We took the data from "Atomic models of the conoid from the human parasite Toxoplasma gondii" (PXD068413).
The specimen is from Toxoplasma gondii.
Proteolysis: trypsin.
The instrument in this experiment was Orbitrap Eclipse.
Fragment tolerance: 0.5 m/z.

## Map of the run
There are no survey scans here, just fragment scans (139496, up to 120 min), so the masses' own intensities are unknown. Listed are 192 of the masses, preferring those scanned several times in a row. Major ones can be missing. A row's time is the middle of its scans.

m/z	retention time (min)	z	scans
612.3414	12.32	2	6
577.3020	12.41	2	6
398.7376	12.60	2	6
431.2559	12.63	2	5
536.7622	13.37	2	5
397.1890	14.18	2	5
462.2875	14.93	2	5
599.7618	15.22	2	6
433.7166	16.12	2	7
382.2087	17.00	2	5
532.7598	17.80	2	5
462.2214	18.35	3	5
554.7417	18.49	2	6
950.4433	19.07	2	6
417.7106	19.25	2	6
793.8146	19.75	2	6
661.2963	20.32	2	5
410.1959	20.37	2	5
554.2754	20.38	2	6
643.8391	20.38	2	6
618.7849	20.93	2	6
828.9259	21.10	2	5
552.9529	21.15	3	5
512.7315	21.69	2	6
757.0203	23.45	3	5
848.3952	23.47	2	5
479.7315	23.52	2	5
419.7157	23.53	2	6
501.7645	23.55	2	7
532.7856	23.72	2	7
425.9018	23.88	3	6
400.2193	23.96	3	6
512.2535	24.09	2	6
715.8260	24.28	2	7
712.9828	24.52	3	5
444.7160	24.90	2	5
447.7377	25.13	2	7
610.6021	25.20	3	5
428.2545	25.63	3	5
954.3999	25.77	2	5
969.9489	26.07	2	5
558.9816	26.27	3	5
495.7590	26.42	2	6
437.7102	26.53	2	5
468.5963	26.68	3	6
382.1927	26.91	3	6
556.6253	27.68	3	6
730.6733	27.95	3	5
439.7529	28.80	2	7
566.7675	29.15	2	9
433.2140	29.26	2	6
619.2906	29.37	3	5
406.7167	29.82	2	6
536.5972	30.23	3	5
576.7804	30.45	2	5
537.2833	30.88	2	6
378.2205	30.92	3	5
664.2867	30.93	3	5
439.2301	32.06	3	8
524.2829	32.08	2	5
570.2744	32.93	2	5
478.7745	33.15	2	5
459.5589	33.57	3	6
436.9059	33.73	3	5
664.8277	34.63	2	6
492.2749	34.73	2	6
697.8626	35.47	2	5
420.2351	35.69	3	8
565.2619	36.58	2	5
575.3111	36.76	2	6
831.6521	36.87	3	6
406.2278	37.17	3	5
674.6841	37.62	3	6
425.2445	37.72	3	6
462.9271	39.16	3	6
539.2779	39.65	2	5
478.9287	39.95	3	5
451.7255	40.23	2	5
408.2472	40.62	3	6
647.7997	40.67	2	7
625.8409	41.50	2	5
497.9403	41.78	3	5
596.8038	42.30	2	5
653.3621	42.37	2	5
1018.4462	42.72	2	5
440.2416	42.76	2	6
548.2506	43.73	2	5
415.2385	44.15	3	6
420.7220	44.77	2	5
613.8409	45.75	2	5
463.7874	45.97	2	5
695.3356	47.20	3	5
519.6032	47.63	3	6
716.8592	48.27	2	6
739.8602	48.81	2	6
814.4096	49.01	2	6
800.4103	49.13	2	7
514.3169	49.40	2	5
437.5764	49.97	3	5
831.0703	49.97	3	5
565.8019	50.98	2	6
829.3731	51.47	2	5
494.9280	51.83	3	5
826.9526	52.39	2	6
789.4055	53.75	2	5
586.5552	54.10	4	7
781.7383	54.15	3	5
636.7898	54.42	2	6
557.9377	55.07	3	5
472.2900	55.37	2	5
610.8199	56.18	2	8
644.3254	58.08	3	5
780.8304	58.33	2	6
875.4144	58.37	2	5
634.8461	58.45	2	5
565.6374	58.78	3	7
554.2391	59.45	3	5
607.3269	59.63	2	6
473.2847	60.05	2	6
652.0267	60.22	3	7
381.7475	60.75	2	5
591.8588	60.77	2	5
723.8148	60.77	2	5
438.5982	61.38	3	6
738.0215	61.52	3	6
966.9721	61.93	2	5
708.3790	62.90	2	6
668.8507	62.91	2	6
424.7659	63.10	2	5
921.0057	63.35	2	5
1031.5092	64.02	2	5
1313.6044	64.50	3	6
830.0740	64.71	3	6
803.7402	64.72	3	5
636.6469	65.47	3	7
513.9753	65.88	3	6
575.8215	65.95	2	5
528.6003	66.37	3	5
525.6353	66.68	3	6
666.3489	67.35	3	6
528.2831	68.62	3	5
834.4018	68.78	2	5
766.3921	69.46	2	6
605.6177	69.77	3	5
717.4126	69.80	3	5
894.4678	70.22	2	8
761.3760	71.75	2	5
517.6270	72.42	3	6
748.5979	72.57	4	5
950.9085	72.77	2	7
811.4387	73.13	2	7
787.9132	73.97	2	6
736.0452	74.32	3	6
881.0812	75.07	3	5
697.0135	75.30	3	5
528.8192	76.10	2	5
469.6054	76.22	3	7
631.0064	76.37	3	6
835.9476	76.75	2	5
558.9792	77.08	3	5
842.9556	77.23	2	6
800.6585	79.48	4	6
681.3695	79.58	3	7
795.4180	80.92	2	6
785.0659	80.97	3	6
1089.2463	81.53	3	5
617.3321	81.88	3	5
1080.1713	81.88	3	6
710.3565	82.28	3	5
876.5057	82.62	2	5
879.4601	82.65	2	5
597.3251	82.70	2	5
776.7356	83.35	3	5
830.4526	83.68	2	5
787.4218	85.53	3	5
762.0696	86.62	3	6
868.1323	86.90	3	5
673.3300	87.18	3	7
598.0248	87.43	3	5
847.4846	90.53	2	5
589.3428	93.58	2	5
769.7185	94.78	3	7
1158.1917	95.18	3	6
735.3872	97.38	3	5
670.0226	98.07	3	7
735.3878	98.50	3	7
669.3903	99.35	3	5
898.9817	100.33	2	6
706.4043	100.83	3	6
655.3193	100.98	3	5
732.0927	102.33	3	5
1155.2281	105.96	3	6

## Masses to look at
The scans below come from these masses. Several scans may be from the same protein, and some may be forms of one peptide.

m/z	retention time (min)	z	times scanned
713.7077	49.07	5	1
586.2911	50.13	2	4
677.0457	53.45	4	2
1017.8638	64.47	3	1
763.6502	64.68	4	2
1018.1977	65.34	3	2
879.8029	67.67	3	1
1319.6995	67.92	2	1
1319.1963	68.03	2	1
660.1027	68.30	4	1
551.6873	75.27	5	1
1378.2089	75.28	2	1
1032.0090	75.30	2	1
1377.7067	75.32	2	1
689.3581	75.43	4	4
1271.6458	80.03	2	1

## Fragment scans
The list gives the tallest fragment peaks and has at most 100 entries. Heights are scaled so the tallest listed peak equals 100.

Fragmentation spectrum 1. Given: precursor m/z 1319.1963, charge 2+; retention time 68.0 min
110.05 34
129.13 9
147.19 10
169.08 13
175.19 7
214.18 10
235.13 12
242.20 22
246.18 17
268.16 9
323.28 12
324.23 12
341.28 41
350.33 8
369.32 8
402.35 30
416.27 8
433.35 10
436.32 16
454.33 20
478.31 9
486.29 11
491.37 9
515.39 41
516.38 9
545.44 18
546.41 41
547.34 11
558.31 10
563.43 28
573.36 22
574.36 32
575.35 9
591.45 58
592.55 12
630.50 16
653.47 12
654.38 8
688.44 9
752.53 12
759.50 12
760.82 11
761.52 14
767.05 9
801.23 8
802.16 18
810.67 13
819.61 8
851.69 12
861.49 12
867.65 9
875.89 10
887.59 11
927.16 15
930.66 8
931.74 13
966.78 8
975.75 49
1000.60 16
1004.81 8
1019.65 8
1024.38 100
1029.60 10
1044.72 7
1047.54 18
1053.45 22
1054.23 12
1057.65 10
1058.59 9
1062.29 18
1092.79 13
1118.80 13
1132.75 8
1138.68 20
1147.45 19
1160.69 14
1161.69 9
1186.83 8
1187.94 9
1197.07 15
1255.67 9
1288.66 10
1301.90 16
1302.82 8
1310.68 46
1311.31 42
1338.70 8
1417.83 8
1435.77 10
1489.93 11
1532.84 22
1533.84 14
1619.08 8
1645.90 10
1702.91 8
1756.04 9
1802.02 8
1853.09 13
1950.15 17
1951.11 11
Fragment matches: 147.19 y1+ | 246.18 y2+ | 402.35 y4+ | 515.39 y5+ | 630.50 y6+ | 759.50 y7+ | 887.59 y8+ | 1000.60 y9+ | 1186.83 y11+ | 1489.93 y14+ | 1756.04 y16+ | 1853.09 y17+ | 927.16 y17++ | 1950.15 y18+ | 975.75 y18++ | 1024.38 y19++ | 1092.79 y20++ | 242.20 b2+ | 341.28 b3+ | 454.33 b4+ | 591.45 b5+ | 688.44 b6+ | 1019.65 b9+ | 819.61 b15++ | 1004.81 b18++ | 1062.29 b19++ | 1118.80 b20++ | 129.13 y1-H2O+ | 801.23 y15-H2O++ | 966.78 y18-H2O++ | 323.28 b3-H2O+ | 324.23 b3-NH3+ | 436.32 b4-H2O+ | 573.36 b5-H2O+ | 574.36 b5-NH3+ | 214.18 a2+ | 563.43 a5+ | 1310.68 parent-H2O++ | 110.05 imm. H | 516.38 y5+ isotope | 575.35 b5-NH3+ isotope | 592.55 b5+ isotope | 1951.11 y18+ isotope
Rank 1: QLVLHPPPHESSESVLQEDLGVVK 0.99
Protein: Uncharacterized protein (TGRH88_050710, A0A7J6JX58)

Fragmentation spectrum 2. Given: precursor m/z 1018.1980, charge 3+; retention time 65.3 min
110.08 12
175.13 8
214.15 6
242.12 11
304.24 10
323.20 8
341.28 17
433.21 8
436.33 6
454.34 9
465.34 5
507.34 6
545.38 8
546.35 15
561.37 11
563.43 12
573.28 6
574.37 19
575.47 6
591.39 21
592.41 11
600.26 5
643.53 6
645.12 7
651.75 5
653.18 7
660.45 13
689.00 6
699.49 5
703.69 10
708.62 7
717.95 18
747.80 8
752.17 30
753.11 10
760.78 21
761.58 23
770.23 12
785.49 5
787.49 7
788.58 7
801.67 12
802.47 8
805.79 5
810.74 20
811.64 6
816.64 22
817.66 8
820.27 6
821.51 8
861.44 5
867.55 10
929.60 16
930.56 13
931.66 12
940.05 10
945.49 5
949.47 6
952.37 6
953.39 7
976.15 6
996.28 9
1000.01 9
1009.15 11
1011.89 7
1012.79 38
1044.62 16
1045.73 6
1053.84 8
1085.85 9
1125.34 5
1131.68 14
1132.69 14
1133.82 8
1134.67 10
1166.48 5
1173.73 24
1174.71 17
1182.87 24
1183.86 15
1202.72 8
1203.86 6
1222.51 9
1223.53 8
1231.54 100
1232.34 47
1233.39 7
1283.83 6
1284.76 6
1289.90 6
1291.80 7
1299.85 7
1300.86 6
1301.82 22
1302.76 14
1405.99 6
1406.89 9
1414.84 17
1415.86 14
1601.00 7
Fragment matches: 175.13 y1+ | 304.24 y2+ | 433.21 y3+ | 561.37 y4+ | 660.45 y5+ | 816.64 y7+ | 929.60 y8+ | 465.34 y8++ | 1044.62 y9+ | 1173.73 y10+ | 1301.82 y11+ | 1414.84 y12+ | 1601.00 y14+ | 1085.85 y19++ | 1182.87 y21++ | 1231.54 y22++ | 821.51 y22+++ | 1299.85 y23++ | 1405.99 y25++ | 242.12 b2+ | 341.28 b3+ | 454.34 b4+ | 591.39 b5+ | 785.49 b7+ | 770.23 b14++ | 940.05 b17++ | 323.20 b3-H2O+ | 436.33 b4-H2O+ | 574.37 b5-NH3+ | 1131.68 b10-NH3+ | 214.15 a2+ | 563.43 a5+ | 110.08 imm. H | 575.47 b5-NH3+ isotope | 817.66 y7+ isotope | 1045.73 y9+ isotope | 1174.71 y10+ isotope | 1302.76 y11+ isotope | 1415.86 y12+ isotope
Rank 1: QLVLHPPPHESSESVLQEDLGVVKEER picked at isotope +1 0.99
Protein: Uncharacterized protein (TGRH88_050710, A0A7J6JX58)

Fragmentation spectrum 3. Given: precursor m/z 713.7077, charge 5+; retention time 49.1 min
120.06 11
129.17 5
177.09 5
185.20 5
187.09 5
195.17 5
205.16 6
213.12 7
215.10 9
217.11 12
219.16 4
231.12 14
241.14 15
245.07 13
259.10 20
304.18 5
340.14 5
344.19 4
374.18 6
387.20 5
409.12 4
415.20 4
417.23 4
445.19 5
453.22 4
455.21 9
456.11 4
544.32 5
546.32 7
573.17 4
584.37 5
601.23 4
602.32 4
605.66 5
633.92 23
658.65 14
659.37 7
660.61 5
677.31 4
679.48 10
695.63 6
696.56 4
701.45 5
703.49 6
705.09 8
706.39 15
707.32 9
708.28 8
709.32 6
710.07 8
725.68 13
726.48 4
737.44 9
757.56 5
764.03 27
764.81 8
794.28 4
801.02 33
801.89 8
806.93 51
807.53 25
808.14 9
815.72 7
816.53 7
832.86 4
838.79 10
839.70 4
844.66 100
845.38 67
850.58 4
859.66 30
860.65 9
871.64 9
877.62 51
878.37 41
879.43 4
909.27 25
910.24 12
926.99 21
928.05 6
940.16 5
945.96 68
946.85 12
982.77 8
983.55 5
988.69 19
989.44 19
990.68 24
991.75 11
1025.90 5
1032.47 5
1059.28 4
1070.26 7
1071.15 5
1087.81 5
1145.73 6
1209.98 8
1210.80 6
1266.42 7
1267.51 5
Fragment matches: 679.48 y11++ | 859.66 y15++ | 909.27 y16++ | 990.68 y17++ | 706.39 y18+++ | 725.68 y19+++ | 764.03 y20+++ | 806.93 y21+++ | 877.62 y23+++ | 988.69 y26+++ | 259.10 b2+ | 415.20 y3-NH3+ | 241.14 b2-H2O+ | 340.14 b3-H2O+ | 455.21 b4-H2O+ | 231.12 a2+ | 844.66 y22+++ or b23+++ | 120.06 imm. F
Rank 1: EEVDEEGFVIEDGHYVSGSEHEGREESTC[+57.0215]PR 0.99
Protein: Uncharacterized protein (TGRH88_050710, A0A7J6JX58)

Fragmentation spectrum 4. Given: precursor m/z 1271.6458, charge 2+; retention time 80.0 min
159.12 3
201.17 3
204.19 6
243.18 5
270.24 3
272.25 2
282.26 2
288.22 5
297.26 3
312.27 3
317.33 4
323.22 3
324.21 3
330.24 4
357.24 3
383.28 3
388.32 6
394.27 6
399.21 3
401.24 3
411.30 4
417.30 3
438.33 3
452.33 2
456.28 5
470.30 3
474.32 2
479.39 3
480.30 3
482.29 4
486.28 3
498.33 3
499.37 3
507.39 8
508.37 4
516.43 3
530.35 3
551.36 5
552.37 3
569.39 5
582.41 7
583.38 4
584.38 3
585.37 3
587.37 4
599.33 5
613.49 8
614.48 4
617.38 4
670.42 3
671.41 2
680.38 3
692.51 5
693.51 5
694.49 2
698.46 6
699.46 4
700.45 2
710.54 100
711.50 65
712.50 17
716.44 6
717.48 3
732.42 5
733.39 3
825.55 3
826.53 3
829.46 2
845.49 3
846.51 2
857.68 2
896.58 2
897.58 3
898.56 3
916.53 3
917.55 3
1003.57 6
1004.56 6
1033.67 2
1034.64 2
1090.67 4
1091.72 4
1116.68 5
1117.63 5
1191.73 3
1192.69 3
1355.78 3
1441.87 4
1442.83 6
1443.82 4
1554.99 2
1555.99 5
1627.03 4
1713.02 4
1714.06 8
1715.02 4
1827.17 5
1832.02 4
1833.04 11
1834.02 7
Fragment matches: 204.19 y2+ | 317.33 y3+ | 388.32 y4+ | 516.43 y5+ | 613.49 y6+ | 710.54 y7+ | 825.55 y8+ | 896.58 y9+ | 1033.67 y10+ | 1090.67 y11+ | 1191.73 y12+ | 1441.87 y14+ | 1713.02 y17+ | 243.18 b2+ | 330.24 b3+ | 401.24 b4+ | 530.35 b5+ | 617.38 b6+ | 716.44 b7+ | 829.46 b8+ | 916.53 b9+ | 1832.02 b18+ | 498.33 y5-H2O+ | 499.37 y5-NH3+ | 692.51 y7-H2O+ | 312.27 b3-H2O+ | 383.28 b4-H2O+ | 599.33 b6-H2O+ | 698.46 b7-H2O+ | 614.48 y6+ isotope | 717.48 b7+ isotope
Rank 1: LESAESVISALSYTGHADPPQALGK picked at isotope +1 0.95
Protein: Uncharacterized protein (TGRH88_050710, A0A7J6JX58)

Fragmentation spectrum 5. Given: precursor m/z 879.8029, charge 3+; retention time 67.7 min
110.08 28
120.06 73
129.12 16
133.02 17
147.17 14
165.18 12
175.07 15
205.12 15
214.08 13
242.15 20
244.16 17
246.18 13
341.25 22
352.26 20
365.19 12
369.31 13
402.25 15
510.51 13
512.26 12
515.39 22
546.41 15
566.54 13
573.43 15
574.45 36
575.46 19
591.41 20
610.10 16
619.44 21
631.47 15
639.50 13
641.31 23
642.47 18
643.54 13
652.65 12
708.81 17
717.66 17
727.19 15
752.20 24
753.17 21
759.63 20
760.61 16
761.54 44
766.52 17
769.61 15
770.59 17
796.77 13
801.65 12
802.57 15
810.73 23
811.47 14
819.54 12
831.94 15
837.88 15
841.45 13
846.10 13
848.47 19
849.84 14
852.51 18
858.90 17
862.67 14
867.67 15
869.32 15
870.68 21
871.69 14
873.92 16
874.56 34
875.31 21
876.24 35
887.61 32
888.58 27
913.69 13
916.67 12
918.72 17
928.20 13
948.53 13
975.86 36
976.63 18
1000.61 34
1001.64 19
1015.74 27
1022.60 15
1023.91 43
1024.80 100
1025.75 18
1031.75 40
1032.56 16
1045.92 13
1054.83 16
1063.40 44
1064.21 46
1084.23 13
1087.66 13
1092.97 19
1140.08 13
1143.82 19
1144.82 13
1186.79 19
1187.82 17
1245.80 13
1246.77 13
The same neutral mass as scan 1, in a different charge state and at about the same time. Shared peaks include scan 1's y2+, y4+, y5+, y8+, y9+, y11+, y18++ and y19++.
Fragment matches: 147.17 y1+ | 246.18 y2+ | 402.25 y4+ | 515.39 y5+ | 887.61 y8+ | 1000.61 y9+ | 1186.79 y11+ | 975.86 y18++ | 1023.91 y19++ | 242.15 b2+ | 341.25 b3+ | 591.41 b5+ | 510.51 b9++ | 819.54 b15++ | 876.24 b16++ | 573.43 b5-H2O+ | 110.08 imm. H | 1187.82 y11+ isotope
Rank 1: QLVLHPPPHESSESVLQEDLGVVK 0.99
Protein: Uncharacterized protein (TGRH88_050710, A0A7J6JX58)

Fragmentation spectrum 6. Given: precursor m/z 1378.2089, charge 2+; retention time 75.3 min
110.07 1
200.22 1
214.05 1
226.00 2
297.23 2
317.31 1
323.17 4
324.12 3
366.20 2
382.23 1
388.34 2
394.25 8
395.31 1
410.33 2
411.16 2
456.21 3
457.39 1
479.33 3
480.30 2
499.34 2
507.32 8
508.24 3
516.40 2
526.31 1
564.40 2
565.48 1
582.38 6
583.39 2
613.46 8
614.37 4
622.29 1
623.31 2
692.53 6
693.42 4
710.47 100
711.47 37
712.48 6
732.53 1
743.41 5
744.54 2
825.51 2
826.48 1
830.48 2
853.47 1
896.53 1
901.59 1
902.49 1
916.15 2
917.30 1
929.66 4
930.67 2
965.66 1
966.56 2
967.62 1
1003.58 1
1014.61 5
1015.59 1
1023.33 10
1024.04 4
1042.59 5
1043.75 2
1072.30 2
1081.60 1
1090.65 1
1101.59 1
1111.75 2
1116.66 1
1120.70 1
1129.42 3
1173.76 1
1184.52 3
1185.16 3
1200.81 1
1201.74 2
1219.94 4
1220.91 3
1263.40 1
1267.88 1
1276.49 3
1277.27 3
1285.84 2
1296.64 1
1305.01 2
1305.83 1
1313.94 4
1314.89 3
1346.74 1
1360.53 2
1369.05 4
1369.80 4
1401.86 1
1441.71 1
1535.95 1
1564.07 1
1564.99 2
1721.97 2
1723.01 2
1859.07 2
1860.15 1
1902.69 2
Fragment matches: 317.31 y3+ | 388.34 y4+ | 516.40 y5+ | 613.46 y6+ | 710.47 y7+ | 825.51 y8+ | 896.53 y9+ | 1090.65 y11+ | 456.21 b4+ | 614.37 b6+ | 743.41 b7+ | 929.66 b9+ | 1042.59 b10+ | 1313.94 b13+ | 1023.33 b20++ | 692.53 y7-H2O+ | 1014.61 a10+ | 711.47 y7+ isotope | 744.54 b7+ isotope | 930.67 b9+ isotope | 1043.75 b10+ isotope | 1314.89 b13+ isotope
Rank 1: GRLESAESVISALSYTGHADPPQALGK picked at isotope +1 0.99
Protein: Uncharacterized protein (TGRH88_050710, A0A7J6JX58)

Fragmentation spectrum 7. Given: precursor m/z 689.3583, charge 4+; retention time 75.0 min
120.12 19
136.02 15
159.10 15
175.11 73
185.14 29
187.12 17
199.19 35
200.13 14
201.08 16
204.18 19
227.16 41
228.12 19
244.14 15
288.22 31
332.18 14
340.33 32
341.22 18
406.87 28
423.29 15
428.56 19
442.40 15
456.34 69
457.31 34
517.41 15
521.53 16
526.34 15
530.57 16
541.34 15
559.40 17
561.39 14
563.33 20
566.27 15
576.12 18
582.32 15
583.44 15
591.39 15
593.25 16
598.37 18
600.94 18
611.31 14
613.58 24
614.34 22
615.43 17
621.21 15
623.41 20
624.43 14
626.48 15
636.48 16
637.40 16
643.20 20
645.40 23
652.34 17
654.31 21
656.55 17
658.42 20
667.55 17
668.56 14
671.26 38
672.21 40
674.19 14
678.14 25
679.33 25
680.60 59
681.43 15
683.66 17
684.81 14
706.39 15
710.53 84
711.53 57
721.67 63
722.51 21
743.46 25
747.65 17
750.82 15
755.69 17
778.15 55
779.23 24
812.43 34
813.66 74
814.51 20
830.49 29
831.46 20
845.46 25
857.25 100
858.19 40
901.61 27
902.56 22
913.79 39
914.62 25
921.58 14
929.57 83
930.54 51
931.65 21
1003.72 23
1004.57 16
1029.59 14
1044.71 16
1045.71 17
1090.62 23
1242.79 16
Fragment matches: 204.18 y2+ | 613.58 y6+ | 710.53 y7+ | 1090.62 y11+ | 678.14 y13++ | 721.67 y14++ | 778.15 y15++ | 813.66 y16++ | 857.25 y17++ | 913.79 y18++ | 456.34 b4+ | 743.46 b7+ | 830.49 b8+ | 929.57 b9+ | 600.94 b12++ | 526.34 b5-NH3+ | 812.43 b8-H2O+ | 136.02 imm. Y | 831.46 b8+ isotope | 930.54 b9+ isotope
Rank 1: GRLESAESVISALSYTGHADPPQALGK 0.99
Protein: Uncharacterized protein (TGRH88_050710, A0A7J6JX58)

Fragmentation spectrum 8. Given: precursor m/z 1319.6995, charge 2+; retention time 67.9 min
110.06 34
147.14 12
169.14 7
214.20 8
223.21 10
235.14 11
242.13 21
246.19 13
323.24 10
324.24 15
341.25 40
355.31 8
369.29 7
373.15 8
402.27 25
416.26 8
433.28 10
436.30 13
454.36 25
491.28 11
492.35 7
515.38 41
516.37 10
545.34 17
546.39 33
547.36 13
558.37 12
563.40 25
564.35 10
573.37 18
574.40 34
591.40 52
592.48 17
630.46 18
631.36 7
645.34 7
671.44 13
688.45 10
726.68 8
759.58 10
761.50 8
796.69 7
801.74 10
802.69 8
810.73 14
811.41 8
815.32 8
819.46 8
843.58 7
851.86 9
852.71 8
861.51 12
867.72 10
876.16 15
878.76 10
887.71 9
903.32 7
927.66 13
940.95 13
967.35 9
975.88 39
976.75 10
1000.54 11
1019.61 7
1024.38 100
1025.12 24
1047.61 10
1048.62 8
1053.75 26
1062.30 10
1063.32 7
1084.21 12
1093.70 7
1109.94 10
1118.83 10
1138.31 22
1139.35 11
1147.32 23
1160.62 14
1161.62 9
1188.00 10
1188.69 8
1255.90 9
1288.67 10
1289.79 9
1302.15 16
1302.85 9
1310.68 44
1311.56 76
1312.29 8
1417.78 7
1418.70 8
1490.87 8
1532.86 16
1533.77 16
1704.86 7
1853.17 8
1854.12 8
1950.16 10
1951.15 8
Fragment matches: 147.14 y1+ | 246.19 y2+ | 402.27 y4+ | 515.38 y5+ | 630.46 y6+ | 759.58 y7+ | 1000.54 y9+ | 878.76 y16++ | 975.88 y18++ | 1024.38 y19++ | 242.13 b2+ | 341.25 b3+ | 454.36 b4+ | 591.40 b5+ | 688.45 b6+ | 1019.61 b9+ | 819.46 b15++ | 876.16 b16++ | 1062.30 b19++ | 1118.83 b20++ | 1147.32 b21++ | 323.24 b3-H2O+ | 324.24 b3-NH3+ | 436.30 b4-H2O+ | 573.37 b5-H2O+ | 574.40 b5-NH3+ | 671.44 b6-NH3+ | 214.20 a2+ | 563.40 a5+ | 1310.68 parent-H2O++ | 110.06 imm. H | 516.37 y5+ isotope | 592.48 b5+ isotope | 631.36 y6+ isotope
Rank 1: QLVLHPPPHESSESVLQEDLGVVK picked at isotope +1 0.95
Protein: Uncharacterized protein (TGRH88_050710, A0A7J6JX58)

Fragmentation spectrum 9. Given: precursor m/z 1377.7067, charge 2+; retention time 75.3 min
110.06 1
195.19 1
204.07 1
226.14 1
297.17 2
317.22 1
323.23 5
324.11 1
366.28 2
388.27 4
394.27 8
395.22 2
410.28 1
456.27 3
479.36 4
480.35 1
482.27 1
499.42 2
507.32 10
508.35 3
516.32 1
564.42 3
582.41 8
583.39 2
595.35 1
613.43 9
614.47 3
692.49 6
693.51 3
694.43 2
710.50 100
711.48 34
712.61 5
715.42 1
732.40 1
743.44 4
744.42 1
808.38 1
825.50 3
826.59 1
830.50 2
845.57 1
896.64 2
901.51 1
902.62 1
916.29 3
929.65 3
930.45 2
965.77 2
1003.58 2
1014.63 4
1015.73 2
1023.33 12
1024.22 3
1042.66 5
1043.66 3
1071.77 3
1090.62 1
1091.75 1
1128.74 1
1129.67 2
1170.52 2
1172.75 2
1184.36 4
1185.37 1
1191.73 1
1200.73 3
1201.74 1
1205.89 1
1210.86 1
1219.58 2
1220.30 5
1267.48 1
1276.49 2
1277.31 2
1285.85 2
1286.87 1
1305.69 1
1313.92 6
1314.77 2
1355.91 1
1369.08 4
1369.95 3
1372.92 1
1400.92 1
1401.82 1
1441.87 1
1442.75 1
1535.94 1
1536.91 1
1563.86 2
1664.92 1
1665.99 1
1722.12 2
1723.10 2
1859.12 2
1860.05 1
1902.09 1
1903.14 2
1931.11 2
The same neutral mass as scan 7, at another charge and at about the same time. The peaks in common include scan 7's b4+, b7+, b9+, y6+ and y7+.
Fragment matches: 388.27 y4+ | 613.43 y6+ | 710.50 y7+ | 825.50 y8+ | 1191.73 y12+ | 456.27 b4+ | 743.44 b7+ | 929.65 b9+ | 1042.66 b10+ | 1200.73 b12+ | 1313.92 b13+ | 965.77 b19++ | 1023.33 b20++ | 1184.36 b23++ | 499.42 y5-NH3+ | 692.49 y7-H2O+ | 1014.63 a10+ | 1172.75 a12+ | 1285.85 a13+ | 711.48 y7+ isotope | 744.42 b7+ isotope | 826.59 y8+ isotope | 930.45 b9+ isotope | 1043.66 b10+ isotope | 1201.74 b12+ isotope | 1314.77 b13+ isotope
Rank 1: GRLESAESVISALSYTGHADPPQALGK 0.99
Protein: Uncharacterized protein (TGRH88_050710, A0A7J6JX58)

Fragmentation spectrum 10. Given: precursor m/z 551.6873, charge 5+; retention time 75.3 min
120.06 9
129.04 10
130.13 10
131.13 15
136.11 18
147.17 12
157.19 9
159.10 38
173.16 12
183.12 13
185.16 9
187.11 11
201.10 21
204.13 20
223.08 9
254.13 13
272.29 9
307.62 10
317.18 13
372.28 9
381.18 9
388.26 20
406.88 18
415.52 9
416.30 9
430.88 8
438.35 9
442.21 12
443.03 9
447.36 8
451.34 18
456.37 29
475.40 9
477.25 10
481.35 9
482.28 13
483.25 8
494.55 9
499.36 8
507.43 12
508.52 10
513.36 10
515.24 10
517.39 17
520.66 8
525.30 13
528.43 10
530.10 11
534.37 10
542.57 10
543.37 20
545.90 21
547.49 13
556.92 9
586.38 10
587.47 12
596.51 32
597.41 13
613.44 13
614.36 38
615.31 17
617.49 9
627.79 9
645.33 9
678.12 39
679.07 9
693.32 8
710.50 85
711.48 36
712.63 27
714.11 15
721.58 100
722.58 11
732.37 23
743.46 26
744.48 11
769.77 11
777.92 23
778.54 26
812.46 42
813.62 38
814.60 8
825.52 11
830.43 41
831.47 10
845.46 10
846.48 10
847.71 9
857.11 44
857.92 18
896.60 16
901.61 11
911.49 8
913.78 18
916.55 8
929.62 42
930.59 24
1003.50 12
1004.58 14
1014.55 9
Same neutral mass as scan 9, in a different charge state and at about the same time. Recurring here: scan 9's b4+, b7+, b9+, y4+, y6+, y7+ and y8+.
Fragment matches: 147.17 y1+ | 204.13 y2+ | 159.10 y3++ | 388.26 y4+ | 613.44 y6+ | 710.50 y7+ | 825.52 y8+ | 896.60 y9+ | 596.51 y12++ | 678.12 y13++ | 721.58 y14++ | 777.92 y15++ | 857.11 y17++ | 913.78 y18++ | 456.37 b4+ | 543.37 b5+ | 272.29 b5++ | 614.36 b6+ | 743.46 b7+ | 372.28 b7++ | 830.43 b8+ | 929.62 b9+ | 499.36 y5-NH3+ | 693.32 y7-NH3+ | 438.35 b4-H2O+ | 525.30 b5-H2O+ | 812.46 b8-H2O+ | 911.49 b9-H2O+ | 136.11 imm. Y | 615.31 b6+ isotope | 711.48 y7+ isotope | 744.48 b7+ isotope | 831.47 b8+ isotope | 930.59 b9+ isotope
Rank 1: GRLESAESVISALSYTGHADPPQALGK 0.99
Protein: Uncharacterized protein (TGRH88_050710, A0A7J6JX58)

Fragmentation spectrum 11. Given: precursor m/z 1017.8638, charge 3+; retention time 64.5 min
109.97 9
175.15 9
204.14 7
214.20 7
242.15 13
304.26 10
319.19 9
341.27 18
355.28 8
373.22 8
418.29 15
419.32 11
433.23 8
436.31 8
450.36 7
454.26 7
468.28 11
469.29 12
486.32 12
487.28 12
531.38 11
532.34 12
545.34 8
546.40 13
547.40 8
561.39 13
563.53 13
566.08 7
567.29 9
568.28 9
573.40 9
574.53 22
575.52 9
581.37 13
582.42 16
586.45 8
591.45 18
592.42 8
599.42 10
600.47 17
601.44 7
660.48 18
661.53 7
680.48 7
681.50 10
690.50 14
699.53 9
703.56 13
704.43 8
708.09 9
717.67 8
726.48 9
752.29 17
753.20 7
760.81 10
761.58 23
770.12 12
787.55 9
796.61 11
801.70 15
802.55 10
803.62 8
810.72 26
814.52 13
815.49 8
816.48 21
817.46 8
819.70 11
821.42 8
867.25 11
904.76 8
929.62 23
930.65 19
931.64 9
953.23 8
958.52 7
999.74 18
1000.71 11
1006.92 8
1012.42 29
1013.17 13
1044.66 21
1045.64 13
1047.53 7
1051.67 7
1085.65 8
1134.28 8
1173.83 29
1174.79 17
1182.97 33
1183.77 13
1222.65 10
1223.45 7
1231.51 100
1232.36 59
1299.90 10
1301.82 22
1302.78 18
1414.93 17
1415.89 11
Compared with scan 5, this peptide measures about 414.18 Da heavier. Shared peaks include that scan's b2+, b3+, b5+ and b15++. Shifted by that mass: scan 5's y1+ to 561.39 (y4+ here), y2+ to 660.48 (y5+ here), y4+ to 816.48 (y7+ here), y5+ to 929.62 (y8+ here), y8+ to 1301.82 (y11+ here).
Fragment matches: 175.15 y1+ | 304.26 y2+ | 433.23 y3+ | 561.39 y4+ | 660.48 y5+ | 816.48 y7+ | 929.62 y8+ | 1044.66 y9+ | 1301.82 y11+ | 1414.93 y12+ | 708.09 y12++ | 1085.65 y19++ | 1134.28 y20++ | 1182.97 y21++ | 1231.51 y22++ | 821.42 y22+++ | 1299.90 y23++ | 904.76 y24+++ | 242.15 b2+ | 341.27 b3+ | 454.26 b4+ | 591.45 b5+ | 726.48 b13++ | 770.12 b14++ | 819.70 b15++ | 573.40 b5-H2O+ | 214.20 a2+ | 1173.83 y10+ or y21-H2O++ | 592.42 b5+ isotope | 661.53 y5+ isotope | 817.46 y7+ isotope | 1045.64 y9+ isotope | 1302.78 y11+ isotope | 1415.89 y12+ isotope
Rank 1: QLVLHPPPHESSESVLQEDLGVVKEER 0.99
Protein: Uncharacterized protein (TGRH88_050710, A0A7J6JX58)

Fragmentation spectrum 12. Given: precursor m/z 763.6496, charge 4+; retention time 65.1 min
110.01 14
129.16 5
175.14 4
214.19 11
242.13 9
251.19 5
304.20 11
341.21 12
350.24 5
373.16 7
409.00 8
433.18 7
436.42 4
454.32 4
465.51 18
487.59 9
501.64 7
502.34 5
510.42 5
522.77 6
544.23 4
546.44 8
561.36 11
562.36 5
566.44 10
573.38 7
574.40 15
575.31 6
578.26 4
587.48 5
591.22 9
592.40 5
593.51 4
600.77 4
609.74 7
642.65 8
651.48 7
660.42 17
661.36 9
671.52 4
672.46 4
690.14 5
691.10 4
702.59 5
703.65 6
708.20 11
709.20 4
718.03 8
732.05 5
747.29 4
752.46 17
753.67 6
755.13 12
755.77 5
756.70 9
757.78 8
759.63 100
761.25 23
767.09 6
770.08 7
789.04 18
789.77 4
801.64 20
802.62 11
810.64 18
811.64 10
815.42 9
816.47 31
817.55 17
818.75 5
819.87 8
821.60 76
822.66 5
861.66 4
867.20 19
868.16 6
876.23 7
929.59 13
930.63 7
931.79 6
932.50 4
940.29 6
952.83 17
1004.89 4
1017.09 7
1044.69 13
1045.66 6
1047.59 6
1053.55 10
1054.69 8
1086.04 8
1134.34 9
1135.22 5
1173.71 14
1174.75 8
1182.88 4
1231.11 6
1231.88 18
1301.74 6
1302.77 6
The same neutral mass as scan 11, at another charge. Shared peaks include scan 11's y7+, y8+, y9+, y11+, y12++, y20++, y21++ and y22++.
Fragment matches: 175.14 y1+ | 304.20 y2+ | 433.18 y3+ | 561.36 y4+ | 660.42 y5+ | 816.47 y7+ | 409.00 y7++ | 929.59 y8+ | 465.51 y8++ | 1044.69 y9+ | 1173.71 y10+ | 1301.74 y11+ | 708.20 y12++ | 952.83 y17++ | 1017.09 y18++ | 1134.34 y20++ | 756.70 y20+++ | 1182.88 y21++ | 789.04 y21+++ | 1231.11 y22++ | 242.13 b2+ | 341.21 b3+ | 454.32 b4+ | 510.42 b9++ | 770.08 b14++ | 819.87 b15++ | 436.42 b4-H2O+ | 573.38 b5-H2O+ | 574.40 b5-NH3+ | 671.52 b6-NH3+ | 810.64 b15-H2O++ | 214.19 a2+ | 867.20 b16-H2O++ or y23+++ | 110.01 imm. H | 562.36 y4+ isotope | 575.31 b5-NH3+ isotope | 661.36 y5+ isotope | 817.55 y7+ isotope | 930.63 y8+ isotope | 1045.66 y9+ isotope | 1174.75 y10+ isotope | 1302.77 y11+ isotope
Rank 1: QLVLHPPPHESSESVLQEDLGVVKEER 0.99
Protein: Uncharacterized protein (TGRH88_050710, A0A7J6JX58)

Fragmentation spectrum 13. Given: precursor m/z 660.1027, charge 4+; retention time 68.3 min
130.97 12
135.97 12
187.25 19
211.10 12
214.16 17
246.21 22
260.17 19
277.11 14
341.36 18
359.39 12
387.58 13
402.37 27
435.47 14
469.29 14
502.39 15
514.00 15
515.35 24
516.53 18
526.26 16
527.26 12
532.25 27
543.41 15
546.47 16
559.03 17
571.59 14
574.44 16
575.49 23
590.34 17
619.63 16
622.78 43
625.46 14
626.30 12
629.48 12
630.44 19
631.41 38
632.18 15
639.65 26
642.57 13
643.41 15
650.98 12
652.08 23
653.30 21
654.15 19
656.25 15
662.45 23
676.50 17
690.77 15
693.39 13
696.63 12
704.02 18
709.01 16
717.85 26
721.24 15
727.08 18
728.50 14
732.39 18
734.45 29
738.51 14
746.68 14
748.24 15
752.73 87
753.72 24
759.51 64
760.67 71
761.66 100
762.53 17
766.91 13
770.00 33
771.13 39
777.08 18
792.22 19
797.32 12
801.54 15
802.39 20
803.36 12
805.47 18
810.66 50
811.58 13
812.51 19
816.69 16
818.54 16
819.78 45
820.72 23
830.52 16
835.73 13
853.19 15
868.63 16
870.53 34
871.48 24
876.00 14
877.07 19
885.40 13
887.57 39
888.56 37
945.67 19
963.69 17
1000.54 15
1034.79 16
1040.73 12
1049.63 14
Same neutral mass as scan 1, at another charge and at about the same time. Recurring here: scan 1's b15++, y2+, y4+, y5+, y6+, y7+, y8+ and y9+.
Fragment matches: 246.21 y2+ | 402.37 y4+ | 515.35 y5+ | 630.44 y6+ | 759.51 y7+ | 887.57 y8+ | 1000.54 y9+ | 341.36 b3+ | 770.00 b14++ | 819.78 b15++ | 876.00 b16++ | 214.16 a2+
Rank 1: QLVLHPPPHESSESVLQEDLGVVK 0.98
Protein: Uncharacterized protein (TGRH88_050710, A0A7J6JX58)

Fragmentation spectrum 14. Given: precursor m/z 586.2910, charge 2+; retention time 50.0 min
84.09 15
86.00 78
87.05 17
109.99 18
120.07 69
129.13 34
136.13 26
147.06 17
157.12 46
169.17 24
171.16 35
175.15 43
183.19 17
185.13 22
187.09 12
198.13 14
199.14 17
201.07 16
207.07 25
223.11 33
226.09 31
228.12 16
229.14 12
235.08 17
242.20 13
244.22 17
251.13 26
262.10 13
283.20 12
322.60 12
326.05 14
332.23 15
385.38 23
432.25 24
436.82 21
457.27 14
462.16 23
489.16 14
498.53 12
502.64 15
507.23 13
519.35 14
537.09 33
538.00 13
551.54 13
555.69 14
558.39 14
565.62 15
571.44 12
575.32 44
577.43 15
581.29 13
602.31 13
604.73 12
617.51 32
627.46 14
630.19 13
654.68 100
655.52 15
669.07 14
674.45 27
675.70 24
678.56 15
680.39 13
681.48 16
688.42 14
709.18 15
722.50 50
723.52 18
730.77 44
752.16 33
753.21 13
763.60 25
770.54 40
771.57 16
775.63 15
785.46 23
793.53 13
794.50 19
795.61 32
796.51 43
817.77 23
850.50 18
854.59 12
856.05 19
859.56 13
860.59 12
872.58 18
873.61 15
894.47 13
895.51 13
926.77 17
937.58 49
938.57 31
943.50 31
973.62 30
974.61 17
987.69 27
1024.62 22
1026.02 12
Fragment matches: 175.15 y1+ | 462.16 y4+ | 575.32 y5+ | 722.50 y6+ | 793.53 y7+ | 850.50 y8+ | 937.58 y9+ | 1024.62 y10+ | 235.08 b2+ | 157.12 y1-H2O+ | 228.12 y2-H2O+ | 432.25 b5-H2O+ | 207.07 a2+ | 577.43 parent-H2O++ | 86.00 imm. L/I | 723.52 y6+ isotope | 938.57 y9+ isotope
Rank 1: FSSGAFLSEAR 0.99
Protein: Uncharacterized protein (TGRH88_050710, A0A7J6JX58)

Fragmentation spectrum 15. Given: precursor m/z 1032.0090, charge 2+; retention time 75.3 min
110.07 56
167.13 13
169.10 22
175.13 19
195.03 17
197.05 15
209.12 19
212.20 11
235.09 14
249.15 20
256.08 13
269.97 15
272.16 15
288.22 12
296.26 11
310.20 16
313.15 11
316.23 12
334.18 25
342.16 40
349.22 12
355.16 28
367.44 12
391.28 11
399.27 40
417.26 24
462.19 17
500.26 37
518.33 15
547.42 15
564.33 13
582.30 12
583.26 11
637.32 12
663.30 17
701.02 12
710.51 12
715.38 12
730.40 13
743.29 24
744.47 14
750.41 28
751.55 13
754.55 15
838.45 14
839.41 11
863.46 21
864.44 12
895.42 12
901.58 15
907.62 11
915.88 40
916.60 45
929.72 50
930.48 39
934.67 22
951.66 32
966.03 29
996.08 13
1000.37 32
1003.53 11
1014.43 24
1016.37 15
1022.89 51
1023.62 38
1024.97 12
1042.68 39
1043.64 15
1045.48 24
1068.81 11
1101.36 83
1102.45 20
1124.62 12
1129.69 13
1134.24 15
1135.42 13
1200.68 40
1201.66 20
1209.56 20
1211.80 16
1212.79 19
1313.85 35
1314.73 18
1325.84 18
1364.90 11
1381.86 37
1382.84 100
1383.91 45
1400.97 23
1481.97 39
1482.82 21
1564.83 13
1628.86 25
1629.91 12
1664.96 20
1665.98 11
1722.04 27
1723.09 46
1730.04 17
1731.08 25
Compared with scan 9, the neutral mass is about 691.40 Da lighter. Shared peaks include scan 9's b9+, b10+, b12+ and b13+. Moved by the same mass: scan 9's y12+ to 500.26 (y5+ here).
Fragment matches: 342.16 y3+ | 399.27 y4+ | 500.26 y5+ | 663.30 y6+ | 750.41 y7+ | 863.46 y8+ | 934.67 y9+ | 929.72 b9+ | 1042.68 b10+ | 1129.69 b11+ | 1200.68 b12+ | 1313.85 b13+ | 1400.97 b14+ | 1664.96 b16+ | 1722.04 b17+ | 310.20 b3-NH3+ | 1382.84 b14-H2O+ | 715.38 a7+ | 901.58 a9+ | 1003.53 y10-H2O+ or y19++ | 1022.89 parent-H2O++ | 110.07 imm. H | 751.55 y7+ isotope | 864.44 y8+ isotope | 1043.64 b10+ isotope | 1201.66 b12+ isotope | 1314.73 b13+ isotope | 1383.91 b14-H2O+ isotope | 1665.98 b16+ isotope
Rank 1: GRLESAESVISALSYTGHAD 0.99
Protein: Uncharacterized protein (TGRH88_050710, A0A7J6JX58)

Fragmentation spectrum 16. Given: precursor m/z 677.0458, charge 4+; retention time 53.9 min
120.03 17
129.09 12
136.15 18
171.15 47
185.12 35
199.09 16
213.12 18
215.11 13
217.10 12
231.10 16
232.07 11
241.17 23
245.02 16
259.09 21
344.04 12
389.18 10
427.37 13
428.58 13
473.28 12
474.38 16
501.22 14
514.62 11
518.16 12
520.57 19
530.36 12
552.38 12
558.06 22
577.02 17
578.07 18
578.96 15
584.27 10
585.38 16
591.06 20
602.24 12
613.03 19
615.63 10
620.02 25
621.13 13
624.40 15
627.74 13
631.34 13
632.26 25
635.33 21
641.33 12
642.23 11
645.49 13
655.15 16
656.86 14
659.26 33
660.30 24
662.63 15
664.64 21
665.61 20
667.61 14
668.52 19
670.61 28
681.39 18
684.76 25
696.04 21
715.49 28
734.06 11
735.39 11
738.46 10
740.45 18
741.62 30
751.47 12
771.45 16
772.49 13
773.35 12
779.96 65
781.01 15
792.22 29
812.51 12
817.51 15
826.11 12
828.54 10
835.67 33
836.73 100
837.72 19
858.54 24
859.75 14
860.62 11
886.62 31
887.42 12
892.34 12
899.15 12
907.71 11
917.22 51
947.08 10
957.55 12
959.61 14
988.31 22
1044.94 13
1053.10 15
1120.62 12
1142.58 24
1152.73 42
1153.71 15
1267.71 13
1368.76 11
Fragment matches: 771.45 y7+ | 858.54 y8+ | 957.55 y9+ | 1120.62 y10+ | 715.49 y13++ | 779.96 y14++ | 836.73 y15++ | 959.61 y17++ | 659.26 y18+++ | 259.09 b2+ | 473.28 b4+ | 602.24 b5+ | 215.11 y2-NH3+ | 584.27 b5-H2O+ | 917.22 b8-H2O+ | 231.10 a2+ | 120.03 imm. F | 136.15 imm. Y
Rank 1: EEVDEEGFVIEDGHYVSGSEHEGR 0.99
Protein: Uncharacterized protein (TGRH88_050710, A0A7J6JX58)

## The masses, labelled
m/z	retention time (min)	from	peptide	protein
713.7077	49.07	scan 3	EEVDEEGFVIEDGHYVSGSEHEGREESTC[+57.0215]PR	Uncharacterized protein (A0A7J6JX58)
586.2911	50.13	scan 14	FSSGAFLSEAR	Uncharacterized protein (A0A7J6JX58)
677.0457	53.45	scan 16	EEVDEEGFVIEDGHYVSGSEHEGR	Uncharacterized protein (A0A7J6JX58)
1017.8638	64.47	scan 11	QLVLHPPPHESSESVLQEDLGVVKEER	Uncharacterized protein (A0A7J6JX58)
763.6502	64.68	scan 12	QLVLHPPPHESSESVLQEDLGVVKEER	Uncharacterized protein (A0A7J6JX58)
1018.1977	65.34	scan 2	QLVLHPPPHESSESVLQEDLGVVKEER picked at isotope +1	Uncharacterized protein (A0A7J6JX58)
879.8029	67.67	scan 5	QLVLHPPPHESSESVLQEDLGVVK	Uncharacterized protein (A0A7J6JX58)
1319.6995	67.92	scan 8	QLVLHPPPHESSESVLQEDLGVVK picked at isotope +1	Uncharacterized protein (A0A7J6JX58)
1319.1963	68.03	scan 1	QLVLHPPPHESSESVLQEDLGVVK	Uncharacterized protein (A0A7J6JX58)
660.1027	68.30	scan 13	QLVLHPPPHESSESVLQEDLGVVK	Uncharacterized protein (A0A7J6JX58)
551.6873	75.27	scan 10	GRLESAESVISALSYTGHADPPQALGK	Uncharacterized protein (A0A7J6JX58)
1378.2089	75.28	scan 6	GRLESAESVISALSYTGHADPPQALGK picked at isotope +1	Uncharacterized protein (A0A7J6JX58)
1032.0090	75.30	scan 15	GRLESAESVISALSYTGHAD	Uncharacterized protein (A0A7J6JX58)
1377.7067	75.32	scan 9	GRLESAESVISALSYTGHADPPQALGK	Uncharacterized protein (A0A7J6JX58)
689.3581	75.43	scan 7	GRLESAESVISALSYTGHADPPQALGK	Uncharacterized protein (A0A7J6JX58)
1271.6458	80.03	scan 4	LESAESVISALSYTGHADPPQALGK picked at isotope +1	Uncharacterized protein (A0A7J6JX58)

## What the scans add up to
- Scans 1, 2, 3, 4, 5, 6, 7, 8, 9, 10, 11, 12, 13, 14, 15 and 16: 8 peptides of Uncharacterized protein (TGRH88_050710, A0A7J6JX58). These scans cover residues 3769-3799, 3802-3812, 3817-3843 and 3864-3890 of its 4497 residues.